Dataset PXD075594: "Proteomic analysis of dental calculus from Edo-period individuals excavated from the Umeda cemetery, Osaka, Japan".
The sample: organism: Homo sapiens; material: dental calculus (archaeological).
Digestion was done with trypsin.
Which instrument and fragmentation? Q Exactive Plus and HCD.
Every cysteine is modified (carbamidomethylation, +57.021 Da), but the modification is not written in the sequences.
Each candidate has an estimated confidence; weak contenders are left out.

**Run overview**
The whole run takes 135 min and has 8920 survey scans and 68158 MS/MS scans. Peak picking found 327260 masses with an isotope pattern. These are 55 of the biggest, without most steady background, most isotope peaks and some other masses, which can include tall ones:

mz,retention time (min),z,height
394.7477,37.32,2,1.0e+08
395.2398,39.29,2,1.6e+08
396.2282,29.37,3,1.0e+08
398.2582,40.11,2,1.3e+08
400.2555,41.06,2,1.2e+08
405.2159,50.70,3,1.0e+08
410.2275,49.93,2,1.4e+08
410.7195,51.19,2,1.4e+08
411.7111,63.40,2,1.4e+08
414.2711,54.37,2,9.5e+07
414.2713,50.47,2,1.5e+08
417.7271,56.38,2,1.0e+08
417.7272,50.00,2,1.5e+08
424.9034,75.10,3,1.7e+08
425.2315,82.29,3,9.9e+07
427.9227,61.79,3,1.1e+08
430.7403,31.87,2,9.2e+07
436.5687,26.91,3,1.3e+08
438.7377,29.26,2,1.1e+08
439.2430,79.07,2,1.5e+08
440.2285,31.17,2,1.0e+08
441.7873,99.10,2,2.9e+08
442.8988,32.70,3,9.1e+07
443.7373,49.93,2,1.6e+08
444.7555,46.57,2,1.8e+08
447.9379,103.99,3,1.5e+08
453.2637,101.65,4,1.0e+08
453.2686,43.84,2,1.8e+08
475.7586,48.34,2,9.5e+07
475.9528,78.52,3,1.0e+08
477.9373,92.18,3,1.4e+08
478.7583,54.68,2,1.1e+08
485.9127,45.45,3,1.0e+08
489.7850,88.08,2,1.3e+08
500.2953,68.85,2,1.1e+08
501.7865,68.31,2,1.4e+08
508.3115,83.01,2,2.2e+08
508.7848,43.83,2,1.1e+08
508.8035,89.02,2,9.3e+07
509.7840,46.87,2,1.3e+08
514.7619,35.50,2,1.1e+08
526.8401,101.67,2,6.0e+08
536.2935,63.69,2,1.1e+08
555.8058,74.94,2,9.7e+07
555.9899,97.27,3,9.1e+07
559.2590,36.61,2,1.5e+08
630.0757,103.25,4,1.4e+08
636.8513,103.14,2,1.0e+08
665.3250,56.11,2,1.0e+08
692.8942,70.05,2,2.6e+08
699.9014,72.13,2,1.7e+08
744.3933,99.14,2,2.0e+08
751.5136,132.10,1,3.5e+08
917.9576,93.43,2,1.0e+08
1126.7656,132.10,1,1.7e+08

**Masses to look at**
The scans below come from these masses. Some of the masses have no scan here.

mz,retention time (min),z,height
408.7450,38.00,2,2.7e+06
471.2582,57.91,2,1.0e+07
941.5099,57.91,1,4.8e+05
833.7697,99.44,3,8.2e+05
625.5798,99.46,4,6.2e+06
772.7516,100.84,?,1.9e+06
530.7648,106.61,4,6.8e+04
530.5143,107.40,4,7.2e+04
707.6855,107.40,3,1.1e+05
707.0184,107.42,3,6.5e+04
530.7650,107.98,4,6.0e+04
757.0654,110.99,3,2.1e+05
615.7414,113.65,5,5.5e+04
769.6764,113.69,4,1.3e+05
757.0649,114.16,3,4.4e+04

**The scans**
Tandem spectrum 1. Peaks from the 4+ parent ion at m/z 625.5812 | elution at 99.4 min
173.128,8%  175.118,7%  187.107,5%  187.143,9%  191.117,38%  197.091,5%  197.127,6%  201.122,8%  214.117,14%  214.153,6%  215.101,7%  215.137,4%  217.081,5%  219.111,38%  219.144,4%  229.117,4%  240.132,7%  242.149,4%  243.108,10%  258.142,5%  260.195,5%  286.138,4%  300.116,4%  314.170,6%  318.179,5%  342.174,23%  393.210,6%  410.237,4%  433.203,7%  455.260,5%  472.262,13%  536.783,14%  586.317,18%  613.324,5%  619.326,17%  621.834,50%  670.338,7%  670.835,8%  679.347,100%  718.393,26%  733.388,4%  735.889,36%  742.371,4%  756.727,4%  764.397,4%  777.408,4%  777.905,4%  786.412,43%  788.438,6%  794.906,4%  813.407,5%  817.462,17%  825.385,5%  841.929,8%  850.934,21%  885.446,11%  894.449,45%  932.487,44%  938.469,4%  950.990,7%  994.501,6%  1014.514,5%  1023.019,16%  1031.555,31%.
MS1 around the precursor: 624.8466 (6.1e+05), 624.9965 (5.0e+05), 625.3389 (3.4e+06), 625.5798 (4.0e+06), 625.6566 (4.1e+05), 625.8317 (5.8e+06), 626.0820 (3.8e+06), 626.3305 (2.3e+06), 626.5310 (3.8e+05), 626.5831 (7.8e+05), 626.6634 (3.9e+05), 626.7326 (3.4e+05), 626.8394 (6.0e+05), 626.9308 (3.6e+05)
Putative IDs: {"VNQIGSLSETIDAVELAHRAGYR": "very high, 99%"}
Interpreted peaks: internal-SL-28 at 173.13, y1 at 175.12, internal-TI-28 at 187.14, b2-17 at 197.09, internal-TI-18 at 197.13, internal-SL at 201.12, b2 at 214.12, internal-QI-28 at 214.15, internal-TI at 215.14, internal-SE at 217.08, internal-ID at 229.12, internal-IGS-18 at 240.13, internal-QI at 242.15, internal-NQ at 243.11, internal-IGS at 258.14, internal-DAV at 286.14, internal-ELA at 314.17, b3 at 342.17, b4 at 455.26, y8^2+ at 472.26, y9^2+ at 536.78, y10^2+ at 586.32, y11-17^2+ at 613.32, y11^2+ at 621.83, y12-18^2+ at 670.34, y12-17^2+ at 670.84, y12^2+ at 679.35, y13^2+ at 735.89, y6-17 at 742.37, y14-18^2+ at 777.41, y14-17^2+ at 777.91, y14^2+ at 786.41, y7-17 at 813.41, y15-18^2+ at 841.93, y15^2+ at 850.93, y16-18^2+ at 885.45, y16^2+ at 894.45, y17^2+ at 950.99, y18^2+ at 994.50, y19-17^2+ at 1014.51, y19^2+ at 1023.02

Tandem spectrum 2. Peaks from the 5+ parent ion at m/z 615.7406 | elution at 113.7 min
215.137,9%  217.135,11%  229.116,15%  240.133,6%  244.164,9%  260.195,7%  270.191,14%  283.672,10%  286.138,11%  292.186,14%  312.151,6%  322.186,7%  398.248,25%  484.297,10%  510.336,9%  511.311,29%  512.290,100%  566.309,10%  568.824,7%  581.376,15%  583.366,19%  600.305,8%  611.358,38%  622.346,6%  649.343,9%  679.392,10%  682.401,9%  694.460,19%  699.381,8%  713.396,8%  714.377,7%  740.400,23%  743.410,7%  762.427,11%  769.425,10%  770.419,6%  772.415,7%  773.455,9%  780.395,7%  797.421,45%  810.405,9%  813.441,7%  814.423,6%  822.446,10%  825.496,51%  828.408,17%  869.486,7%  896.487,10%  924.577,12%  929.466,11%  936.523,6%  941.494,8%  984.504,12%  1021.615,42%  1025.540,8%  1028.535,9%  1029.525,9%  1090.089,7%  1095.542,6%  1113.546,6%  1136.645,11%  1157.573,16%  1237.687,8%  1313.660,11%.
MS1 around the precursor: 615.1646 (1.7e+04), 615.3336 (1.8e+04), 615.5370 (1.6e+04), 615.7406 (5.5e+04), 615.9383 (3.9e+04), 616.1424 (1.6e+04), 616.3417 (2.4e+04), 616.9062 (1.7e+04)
Putative IDs: {"RIQNVEGVEVTRIN(deam)DLTDPVMLAHLLK": "moderate, 65%", "RIQNVEGVEVTRINDLTDPVMLAHLLK as its M+1 isotope": "very low, 25%"}
The extra dalton could be deamidation or an isotope peak.
Interpreted peaks, taking the likeliest candidate: internal-LT at 215.14, internal-VE at 229.12, y2 at 260.20, b2 at 270.19, internal-VEG at 286.14, internal-DPV at 312.15, internal-LAH at 322.19, b3 at 398.25, a4 at 484.30, y4 at 510.34, y9^2+ at 511.31, b4 at 512.29, y10^2+ at 568.82, y5 at 581.38, a5 at 583.37, b5 at 611.36, internal-PVMLAH at 649.34, y6 at 694.46, b6 at 740.40, a7 at 769.43, b7-17 at 780.40, b7 at 797.42, y7 at 825.50, b8 at 896.49, y9 at 1021.62, y19^2+ at 1090.09, y10 at 1136.65, y11 at 1237.69

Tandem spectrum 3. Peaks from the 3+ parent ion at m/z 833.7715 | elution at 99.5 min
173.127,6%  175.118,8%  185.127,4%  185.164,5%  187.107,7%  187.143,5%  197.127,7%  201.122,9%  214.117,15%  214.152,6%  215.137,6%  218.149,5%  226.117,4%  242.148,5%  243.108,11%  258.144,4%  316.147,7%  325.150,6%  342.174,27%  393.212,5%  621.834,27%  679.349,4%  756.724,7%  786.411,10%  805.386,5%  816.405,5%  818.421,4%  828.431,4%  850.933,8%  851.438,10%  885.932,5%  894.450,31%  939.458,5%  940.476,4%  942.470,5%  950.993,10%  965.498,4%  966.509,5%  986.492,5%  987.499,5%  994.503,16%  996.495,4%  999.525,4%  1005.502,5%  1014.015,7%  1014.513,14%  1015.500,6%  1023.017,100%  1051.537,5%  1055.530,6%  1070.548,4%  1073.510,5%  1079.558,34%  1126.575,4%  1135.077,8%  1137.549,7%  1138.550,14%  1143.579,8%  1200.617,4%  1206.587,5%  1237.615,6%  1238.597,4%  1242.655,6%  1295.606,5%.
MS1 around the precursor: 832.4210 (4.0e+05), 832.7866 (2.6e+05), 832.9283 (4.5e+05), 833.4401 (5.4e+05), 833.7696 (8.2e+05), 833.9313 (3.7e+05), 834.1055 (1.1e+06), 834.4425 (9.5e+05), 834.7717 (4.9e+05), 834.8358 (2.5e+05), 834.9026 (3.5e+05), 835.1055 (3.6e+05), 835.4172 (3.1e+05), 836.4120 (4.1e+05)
Same neutral mass as scan 1, in a different charge state and at about the same time. Recurring here: scan 1's y11^2+, y12^2+, y14^2+, y15^2+, y16^2+, y17^2+, y18^2+ and y19^2+.
Putative IDs: {"VNQIGSLSETIDAVELAHRAGYR": "very high, 99%"}
Interpreted peaks: internal-SL-28 at 173.13, y1 at 175.12, internal-LA at 185.13, internal-TI-28 at 187.14, internal-TI-18 at 197.13, internal-SL at 201.12, b2 at 214.12, internal-QI-28 at 214.15, internal-TI at 215.14, internal-QI at 242.15, internal-NQ at 243.11, internal-IGS at 258.14, b3-17 at 325.15, b3 at 342.17, y11^2+ at 621.83, y12^2+ at 679.35, y14^2+ at 786.41, y15^2+ at 850.93, y15^2+ isotope at 851.44, y16-17^2+ at 885.93, y16^2+ at 894.45, y17-17^2+ at 942.47, y17^2+ at 950.99, y18^2+ at 994.50, y19-18^2+ at 1014.02, y19-17^2+ at 1014.51, y19^2+ at 1023.02, y9-17 at 1055.53, y20-18^2+ at 1070.55, y20^2+ at 1079.56, y21-17^2+ at 1135.08, y21^2+ at 1143.58, y22^2+ at 1200.62, y11 at 1242.66

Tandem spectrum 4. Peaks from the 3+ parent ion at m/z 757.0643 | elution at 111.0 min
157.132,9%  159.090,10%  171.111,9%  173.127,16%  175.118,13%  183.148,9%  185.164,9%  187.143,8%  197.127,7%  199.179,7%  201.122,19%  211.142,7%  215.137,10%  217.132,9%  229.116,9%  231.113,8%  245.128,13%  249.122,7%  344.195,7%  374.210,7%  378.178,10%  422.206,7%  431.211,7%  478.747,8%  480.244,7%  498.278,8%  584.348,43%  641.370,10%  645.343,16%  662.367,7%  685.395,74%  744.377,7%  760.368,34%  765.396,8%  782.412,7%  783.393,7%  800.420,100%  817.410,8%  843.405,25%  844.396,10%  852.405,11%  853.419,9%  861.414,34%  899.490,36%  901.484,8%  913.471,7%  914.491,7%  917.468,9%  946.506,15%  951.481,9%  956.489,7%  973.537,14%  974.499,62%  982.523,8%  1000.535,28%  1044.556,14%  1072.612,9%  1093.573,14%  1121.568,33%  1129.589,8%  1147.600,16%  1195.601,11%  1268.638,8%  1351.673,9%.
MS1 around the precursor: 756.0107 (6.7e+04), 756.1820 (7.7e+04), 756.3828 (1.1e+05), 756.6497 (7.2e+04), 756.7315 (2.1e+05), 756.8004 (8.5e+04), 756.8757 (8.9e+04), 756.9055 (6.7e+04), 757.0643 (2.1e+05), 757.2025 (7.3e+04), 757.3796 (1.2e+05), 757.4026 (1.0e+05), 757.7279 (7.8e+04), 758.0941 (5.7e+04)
Putative IDs: {"RAAAAGFDTLFFTVDTPIAGAR as its M+1 isotope": "very high, 99%"}
Interpreted peaks: internal-TV-28 at 173.13, y1 at 175.12, internal-PI-28 at 183.15, internal-TL-28 at 187.14, internal-TL-18 at 197.13, internal-TV at 201.12, internal-PI at 211.14, internal-TL at 215.14, internal-FT-18 at 231.11, internal-FT at 249.12, y4 at 374.21, b9-18^2+ at 422.21, b9^2+ at 431.21, b10-18^2+ at 478.75, b6 at 498.28, y6 at 584.35, b7 at 645.34, y7 at 685.40, b8 at 760.37, y8-18 at 782.41, y8-17 at 783.39, y8 at 800.42, b9-18 at 843.41, b9-17 at 844.40, b9 at 861.41, y9 at 899.49, a10 at 946.51, b10-18 at 956.49, b10 at 974.50, y10-18 at 982.52, y10 at 1000.54, a11 at 1093.57, b11 at 1121.57, y11-18 at 1129.59, y11 at 1147.60, b12 at 1268.64, b13-18 at 1351.67

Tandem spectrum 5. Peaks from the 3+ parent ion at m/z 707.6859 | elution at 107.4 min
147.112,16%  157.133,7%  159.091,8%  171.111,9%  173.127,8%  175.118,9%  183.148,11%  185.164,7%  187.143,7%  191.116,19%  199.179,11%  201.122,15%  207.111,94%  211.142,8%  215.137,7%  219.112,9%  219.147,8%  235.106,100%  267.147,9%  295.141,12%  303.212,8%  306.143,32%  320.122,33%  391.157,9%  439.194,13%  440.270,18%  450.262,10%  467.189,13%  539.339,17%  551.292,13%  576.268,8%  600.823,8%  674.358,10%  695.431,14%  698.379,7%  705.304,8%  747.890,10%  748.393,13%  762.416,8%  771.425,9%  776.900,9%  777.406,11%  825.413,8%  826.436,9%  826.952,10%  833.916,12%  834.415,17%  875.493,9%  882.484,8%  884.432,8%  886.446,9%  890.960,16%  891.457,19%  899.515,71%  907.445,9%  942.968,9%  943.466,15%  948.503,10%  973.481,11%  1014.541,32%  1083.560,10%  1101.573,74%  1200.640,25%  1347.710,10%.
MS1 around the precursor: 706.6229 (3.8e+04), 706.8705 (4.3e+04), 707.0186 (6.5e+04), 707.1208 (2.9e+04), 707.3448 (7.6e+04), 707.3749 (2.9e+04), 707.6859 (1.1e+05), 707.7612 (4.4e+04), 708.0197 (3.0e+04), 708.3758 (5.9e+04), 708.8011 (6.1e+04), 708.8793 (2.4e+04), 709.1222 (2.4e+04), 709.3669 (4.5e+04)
Putative IDs: {"YAAFGDFFVSN(deam)GFGVVHRK as its M+2 isotope": "high, 90%"}
Interpreted peaks: y1 at 147.11, internal-AF-28 at 191.12, a2 at 207.11, internal-AF at 219.11, b2 at 235.11, internal-FF-28 at 267.15, internal-FF at 295.14, y2 at 303.21, b3 at 306.14, internal-FGD at 320.12, internal-AFGD at 391.16, y3 at 440.27, y8^2+ at 450.26, internal-FGDF at 467.19, y4 at 539.34, y10^2+ at 551.29, y11^2+ at 600.82, y12^2+ at 674.36, y6 at 695.43, y13^2+ at 747.89, y13^2+ isotope at 748.39, y15^2+ at 833.92, y15^2+ isotope at 834.42, y8-17 at 882.48, y8 at 899.52, y16^2+ at 907.45, y17^2+ at 942.97, y17^2+ isotope at 943.47, y9 at 1014.54, y10-18 at 1083.56, y10 at 1101.57, y11 at 1200.64, y12 at 1347.71

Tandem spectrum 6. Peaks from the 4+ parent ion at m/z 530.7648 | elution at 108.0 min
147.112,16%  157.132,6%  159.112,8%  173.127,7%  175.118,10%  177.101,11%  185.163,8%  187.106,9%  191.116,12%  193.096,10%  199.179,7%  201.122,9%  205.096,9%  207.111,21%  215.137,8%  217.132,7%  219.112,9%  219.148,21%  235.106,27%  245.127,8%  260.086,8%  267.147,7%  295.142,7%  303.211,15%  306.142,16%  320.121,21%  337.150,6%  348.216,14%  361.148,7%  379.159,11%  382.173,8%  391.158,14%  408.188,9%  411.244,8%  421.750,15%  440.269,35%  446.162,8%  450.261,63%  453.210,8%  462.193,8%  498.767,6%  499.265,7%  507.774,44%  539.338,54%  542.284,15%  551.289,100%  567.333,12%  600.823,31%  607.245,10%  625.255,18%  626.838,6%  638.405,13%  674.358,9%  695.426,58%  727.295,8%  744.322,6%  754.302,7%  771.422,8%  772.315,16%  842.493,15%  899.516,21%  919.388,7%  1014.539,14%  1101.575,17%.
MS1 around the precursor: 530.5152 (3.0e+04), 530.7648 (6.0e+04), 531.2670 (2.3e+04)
Putative IDs: {"YAAFGDFFVSN(deam)GFGVVHRK as its M+1 isotope": "high, 90%"}
Interpreted peaks: y1 at 147.11, internal-VS-28 at 159.11, internal-FG-28 at 177.10, internal-VS at 187.11, internal-AF-28 at 191.12, internal-FG at 205.10, a2 at 207.11, internal-AF at 219.11, b2 at 235.11, internal-SN(deam)G at 260.09, internal-FF-28 at 267.15, internal-FF at 295.14, y2 at 303.21, b3 at 306.14, internal-FGD at 320.12, y6^2+ at 348.22, internal-AFGD at 391.16, y7^2+ at 421.75, y3 at 440.27, y8^2+ at 450.26, b4 at 453.21, y9-17^2+ at 499.27, y9^2+ at 507.77, y4 at 539.34, y10-18^2+ at 542.28, y10^2+ at 551.29, y11^2+ at 600.82, b6-18 at 607.25, b6 at 625.26, y5 at 638.41, y12^2+ at 674.36, y6 at 695.43, y7 at 842.49, y8 at 899.52, b8 at 919.39, y9 at 1014.54, y10 at 1101.58

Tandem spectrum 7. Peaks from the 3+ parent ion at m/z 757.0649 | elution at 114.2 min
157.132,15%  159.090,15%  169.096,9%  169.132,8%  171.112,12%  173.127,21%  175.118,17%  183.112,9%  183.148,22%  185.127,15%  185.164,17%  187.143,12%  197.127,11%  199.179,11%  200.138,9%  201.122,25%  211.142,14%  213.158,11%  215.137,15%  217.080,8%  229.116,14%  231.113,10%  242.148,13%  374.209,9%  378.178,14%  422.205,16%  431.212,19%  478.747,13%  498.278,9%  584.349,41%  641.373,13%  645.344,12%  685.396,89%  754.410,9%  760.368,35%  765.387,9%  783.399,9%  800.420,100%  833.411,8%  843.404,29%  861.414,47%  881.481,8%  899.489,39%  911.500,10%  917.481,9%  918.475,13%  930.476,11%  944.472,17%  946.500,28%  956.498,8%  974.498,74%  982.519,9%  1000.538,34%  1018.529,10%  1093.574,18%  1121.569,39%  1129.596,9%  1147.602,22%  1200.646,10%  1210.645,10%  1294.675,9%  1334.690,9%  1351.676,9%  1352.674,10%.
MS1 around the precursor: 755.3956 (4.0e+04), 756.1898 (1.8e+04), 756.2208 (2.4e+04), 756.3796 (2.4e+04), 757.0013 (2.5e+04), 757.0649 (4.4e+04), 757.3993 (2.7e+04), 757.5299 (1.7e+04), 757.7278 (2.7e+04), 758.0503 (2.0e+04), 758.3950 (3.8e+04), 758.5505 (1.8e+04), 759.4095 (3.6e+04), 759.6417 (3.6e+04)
Putative IDs: {"RAAAAGFDTLFFTVDTPIAGAR as its M+1 isotope": "very high, 99%"}
Interpreted peaks: internal-IA-28 at 157.13, internal-TV-28 at 173.13, y1 at 175.12, internal-TV-18 at 183.11, internal-PI-28 at 183.15, internal-IA at 185.13, internal-TL-28 at 187.14, internal-TL-18 at 197.13, internal-TV at 201.12, internal-PI at 211.14, internal-TL at 215.14, internal-DT at 217.08, internal-IAG at 242.15, y4 at 374.21, b9-18^2+ at 422.21, b9^2+ at 431.21, b10-18^2+ at 478.75, b6 at 498.28, y6 at 584.35, b7 at 645.34, y7 at 685.40, b8 at 760.37, y8-17 at 783.40, y8 at 800.42, b9-18 at 843.40, b9 at 861.41, y9-18 at 881.48, y9 at 899.49, a10 at 946.50, b10-18 at 956.50, b10 at 974.50, y10-18 at 982.52, y10 at 1000.54, a11 at 1093.57, b11 at 1121.57, y11-18 at 1129.60, y11 at 1147.60, y12 at 1294.68, b13-18 at 1351.68, b13-18 isotope at 1352.67

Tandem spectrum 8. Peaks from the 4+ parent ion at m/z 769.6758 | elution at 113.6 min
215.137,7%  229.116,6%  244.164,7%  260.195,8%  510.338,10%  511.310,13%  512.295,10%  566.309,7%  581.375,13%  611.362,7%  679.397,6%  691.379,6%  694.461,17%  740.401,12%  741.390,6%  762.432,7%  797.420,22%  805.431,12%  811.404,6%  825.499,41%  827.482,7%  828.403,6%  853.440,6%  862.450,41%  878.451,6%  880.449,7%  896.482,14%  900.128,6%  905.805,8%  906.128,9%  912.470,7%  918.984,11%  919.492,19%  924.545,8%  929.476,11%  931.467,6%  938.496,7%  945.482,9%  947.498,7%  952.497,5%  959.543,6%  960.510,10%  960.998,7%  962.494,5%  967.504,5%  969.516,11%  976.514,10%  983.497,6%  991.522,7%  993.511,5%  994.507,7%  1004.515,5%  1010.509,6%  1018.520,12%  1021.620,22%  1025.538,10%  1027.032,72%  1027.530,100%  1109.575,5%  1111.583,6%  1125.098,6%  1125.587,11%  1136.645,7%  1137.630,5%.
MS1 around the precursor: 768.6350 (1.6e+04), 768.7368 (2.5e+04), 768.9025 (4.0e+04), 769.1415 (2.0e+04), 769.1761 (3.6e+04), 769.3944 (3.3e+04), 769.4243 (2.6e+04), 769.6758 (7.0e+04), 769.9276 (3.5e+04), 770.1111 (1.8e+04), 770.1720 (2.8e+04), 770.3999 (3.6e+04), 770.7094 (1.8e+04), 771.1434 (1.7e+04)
Putative IDs: {"RIQNVEGVEVTRINDLTDPVMLAHLLK as its M+2 isotope": "high, 85%", "RIQNVEGVEVTRIN(deam)DLTDPVMLAHLLK as its M+1 isotope": "very low, 10%"}
The extra dalton could be deamidation or an isotope peak.
Interpreted peaks, taking the likeliest candidate: internal-LT at 215.14, internal-VE at 229.12, y2 at 260.20, y4 at 510.34, y9^2+ at 511.31, b4 at 512.30, y5 at 581.38, b5 at 611.36, b12^2+ at 691.38, y6 at 694.46, b6 at 740.40, b7 at 797.42, y7 at 825.50, b15-18^2+ at 853.44, b15^2+ at 862.45, b8 at 896.48, b16^2+ at 918.98, b16^2+ isotope at 919.49, b17-18^2+ at 960.51, b17-17^2+ at 961.00, b17^2+ at 969.52, b26^3+ at 976.51, b18-17^2+ at 1018.52, y9 at 1021.62, b9 at 1025.54, b18^2+ at 1027.03, b18^2+ isotope at 1027.53, b20^2+ at 1125.10, y10 at 1136.65

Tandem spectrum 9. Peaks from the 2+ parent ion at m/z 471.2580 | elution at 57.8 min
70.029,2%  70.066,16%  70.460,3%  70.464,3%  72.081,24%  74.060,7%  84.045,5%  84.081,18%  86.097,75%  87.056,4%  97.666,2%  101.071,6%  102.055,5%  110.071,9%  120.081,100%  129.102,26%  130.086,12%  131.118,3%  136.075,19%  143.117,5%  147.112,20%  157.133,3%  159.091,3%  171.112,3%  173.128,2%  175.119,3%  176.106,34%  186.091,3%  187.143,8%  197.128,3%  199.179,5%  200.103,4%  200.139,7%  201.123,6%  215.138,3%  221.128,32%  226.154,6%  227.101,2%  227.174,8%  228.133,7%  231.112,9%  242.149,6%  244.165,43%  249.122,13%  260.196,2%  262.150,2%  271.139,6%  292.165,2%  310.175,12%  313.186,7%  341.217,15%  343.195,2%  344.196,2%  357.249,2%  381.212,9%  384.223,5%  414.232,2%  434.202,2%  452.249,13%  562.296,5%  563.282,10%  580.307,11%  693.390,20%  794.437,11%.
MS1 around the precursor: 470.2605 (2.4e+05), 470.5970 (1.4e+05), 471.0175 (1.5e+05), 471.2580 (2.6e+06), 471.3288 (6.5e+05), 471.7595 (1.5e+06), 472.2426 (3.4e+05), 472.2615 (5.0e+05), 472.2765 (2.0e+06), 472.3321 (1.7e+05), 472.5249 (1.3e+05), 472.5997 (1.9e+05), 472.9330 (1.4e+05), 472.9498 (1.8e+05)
Putative IDs: {"FTIQAAYK": "very high, 99%"}
Interpreted peaks: imm. T at 74.06, imm. Q-17 at 84.05, imm. K-17 at 84.08, imm. L/I at 86.10, imm. Q at 101.07, imm. F at 120.08, y1-18 at 129.10, y1-17 at 130.09, imm. Y at 136.08, y1 at 147.11, internal-TI-28 at 187.14, internal-TI-18 at 197.13, internal-QA at 200.10, internal-TI at 215.14, a2 at 221.13, b2-18 at 231.11, internal-IQ at 242.15, b2 at 249.12, internal-QAA at 271.14, y2-18 at 292.17, y2 at 310.18, internal-IQA at 313.19, internal-TIQ at 343.20, b3-18 at 344.20, y3 at 381.21, internal-IQAA at 384.22, internal-TIQA at 414.23, internal-QAAY at 434.20, y4 at 452.25, y5-17 at 563.28, y5 at 580.31, y6 at 693.39, y7 at 794.44

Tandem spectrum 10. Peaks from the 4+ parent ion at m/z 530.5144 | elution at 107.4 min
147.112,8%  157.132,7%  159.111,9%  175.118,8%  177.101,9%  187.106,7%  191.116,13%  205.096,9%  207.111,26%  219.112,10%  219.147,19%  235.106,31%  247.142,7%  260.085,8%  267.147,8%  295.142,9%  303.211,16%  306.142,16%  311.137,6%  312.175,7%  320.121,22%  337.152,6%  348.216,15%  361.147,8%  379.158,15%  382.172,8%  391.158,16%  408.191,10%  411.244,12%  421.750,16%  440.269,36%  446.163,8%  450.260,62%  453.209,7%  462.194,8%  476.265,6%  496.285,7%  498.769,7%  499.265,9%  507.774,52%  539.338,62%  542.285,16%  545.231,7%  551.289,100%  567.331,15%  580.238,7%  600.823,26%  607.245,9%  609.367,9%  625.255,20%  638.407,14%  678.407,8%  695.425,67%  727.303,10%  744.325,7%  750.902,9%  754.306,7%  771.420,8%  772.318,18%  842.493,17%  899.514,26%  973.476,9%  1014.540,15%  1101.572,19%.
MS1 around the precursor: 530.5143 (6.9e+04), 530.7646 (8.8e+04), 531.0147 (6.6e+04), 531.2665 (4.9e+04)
Putative IDs: {"YAAFGDFFVSN(deam)GFGVVHRK": "very high, 99%"}
Interpreted peaks: y1 at 147.11, internal-VS-28 at 159.11, internal-FG-28 at 177.10, internal-VS at 187.11, internal-AF-28 at 191.12, internal-FG at 205.10, a2 at 207.11, internal-AF at 219.11, internal-FV-28 at 219.15, b2 at 235.11, internal-FV at 247.14, internal-SN(deam)G at 260.09, internal-FF-28 at 267.15, internal-FF at 295.14, y2 at 303.21, b3 at 306.14, internal-FGD at 320.12, y6^2+ at 348.22, internal-AFGD at 391.16, y7^2+ at 421.75, y3 at 440.27, y8^2+ at 450.26, b4 at 453.21, y9-17^2+ at 499.27, y9^2+ at 507.77, y4 at 539.34, y10-18^2+ at 542.29, y10^2+ at 551.29, y11^2+ at 600.82, b6-18 at 607.25, b6 at 625.26, y5 at 638.41, y6 at 695.43, a7 at 744.33, b7-18 at 754.31, b7 at 772.32, y7 at 842.49, y8 at 899.51, y9 at 1014.54, y10 at 1101.57

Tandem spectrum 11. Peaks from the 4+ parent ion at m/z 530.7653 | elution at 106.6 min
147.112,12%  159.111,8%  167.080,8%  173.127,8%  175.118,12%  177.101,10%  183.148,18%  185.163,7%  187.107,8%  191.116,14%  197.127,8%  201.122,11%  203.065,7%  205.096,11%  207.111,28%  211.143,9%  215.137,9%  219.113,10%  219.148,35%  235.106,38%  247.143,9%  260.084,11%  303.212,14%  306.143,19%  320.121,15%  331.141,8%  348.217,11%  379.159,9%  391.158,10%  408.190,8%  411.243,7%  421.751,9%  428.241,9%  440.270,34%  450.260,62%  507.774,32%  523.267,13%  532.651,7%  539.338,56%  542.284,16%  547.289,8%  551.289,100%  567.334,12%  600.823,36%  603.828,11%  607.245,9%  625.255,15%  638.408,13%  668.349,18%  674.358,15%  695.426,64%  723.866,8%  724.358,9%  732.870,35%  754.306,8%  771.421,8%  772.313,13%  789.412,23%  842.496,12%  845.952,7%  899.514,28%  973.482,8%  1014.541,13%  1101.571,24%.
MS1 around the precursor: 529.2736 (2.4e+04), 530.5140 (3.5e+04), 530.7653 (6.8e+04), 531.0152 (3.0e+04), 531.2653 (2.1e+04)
Putative IDs: {"YAAFGDFFVSN(deam)GFGVVHRK as its M+1 isotope": "high, 90%"}
Interpreted peaks: y1 at 147.11, internal-VS-28 at 159.11, internal-FG-28 at 177.10, internal-VS at 187.11, internal-AF-28 at 191.12, internal-SN(deam) at 203.07, internal-FG at 205.10, a2 at 207.11, internal-AF at 219.11, internal-FV-28 at 219.15, b2 at 235.11, internal-FV at 247.14, internal-SN(deam)G at 260.08, y2 at 303.21, b3 at 306.14, internal-FGD at 320.12, y6^2+ at 348.22, internal-AFGD at 391.16, y7^2+ at 421.75, y3 at 440.27, y8^2+ at 450.26, y9^2+ at 507.77, y4 at 539.34, y10-18^2+ at 542.28, y10^2+ at 551.29, y11^2+ at 600.82, b6-18 at 607.25, b6 at 625.26, y5 at 638.41, y12^2+ at 674.36, y6 at 695.43, y7 at 842.50, y8 at 899.51, y9 at 1014.54, y10 at 1101.57

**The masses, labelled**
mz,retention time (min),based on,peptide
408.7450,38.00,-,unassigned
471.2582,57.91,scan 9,FTIQAAYK
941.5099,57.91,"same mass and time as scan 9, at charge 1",FTIQAAYK
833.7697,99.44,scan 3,VNQIGSLSETIDAVELAHRAGYR
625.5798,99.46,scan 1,VNQIGSLSETIDAVELAHRAGYR
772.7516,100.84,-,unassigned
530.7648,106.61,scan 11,YAAFGDFFVSN(deam)GFGVVHRK as its M+1 isotope
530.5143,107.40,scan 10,YAAFGDFFVSN(deam)GFGVVHRK
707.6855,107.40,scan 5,YAAFGDFFVSN(deam)GFGVVHRK as its M+2 isotope
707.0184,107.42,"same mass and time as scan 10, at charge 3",YAAFGDFFVSN(deam)GFGVVHRK
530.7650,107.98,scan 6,YAAFGDFFVSN(deam)GFGVVHRK as its M+1 isotope
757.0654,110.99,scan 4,RAAAAGFDTLFFTVDTPIAGAR as its M+1 isotope
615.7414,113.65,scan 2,RIQNVEGVEVTRIN(deam)DLTDPVMLAHLLK (uncertain)
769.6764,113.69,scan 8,RIQNVEGVEVTRINDLTDPVMLAHLLK as its M+2 isotope
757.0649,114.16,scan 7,RAAAAGFDTLFFTVDTPIAGAR as its M+1 isotope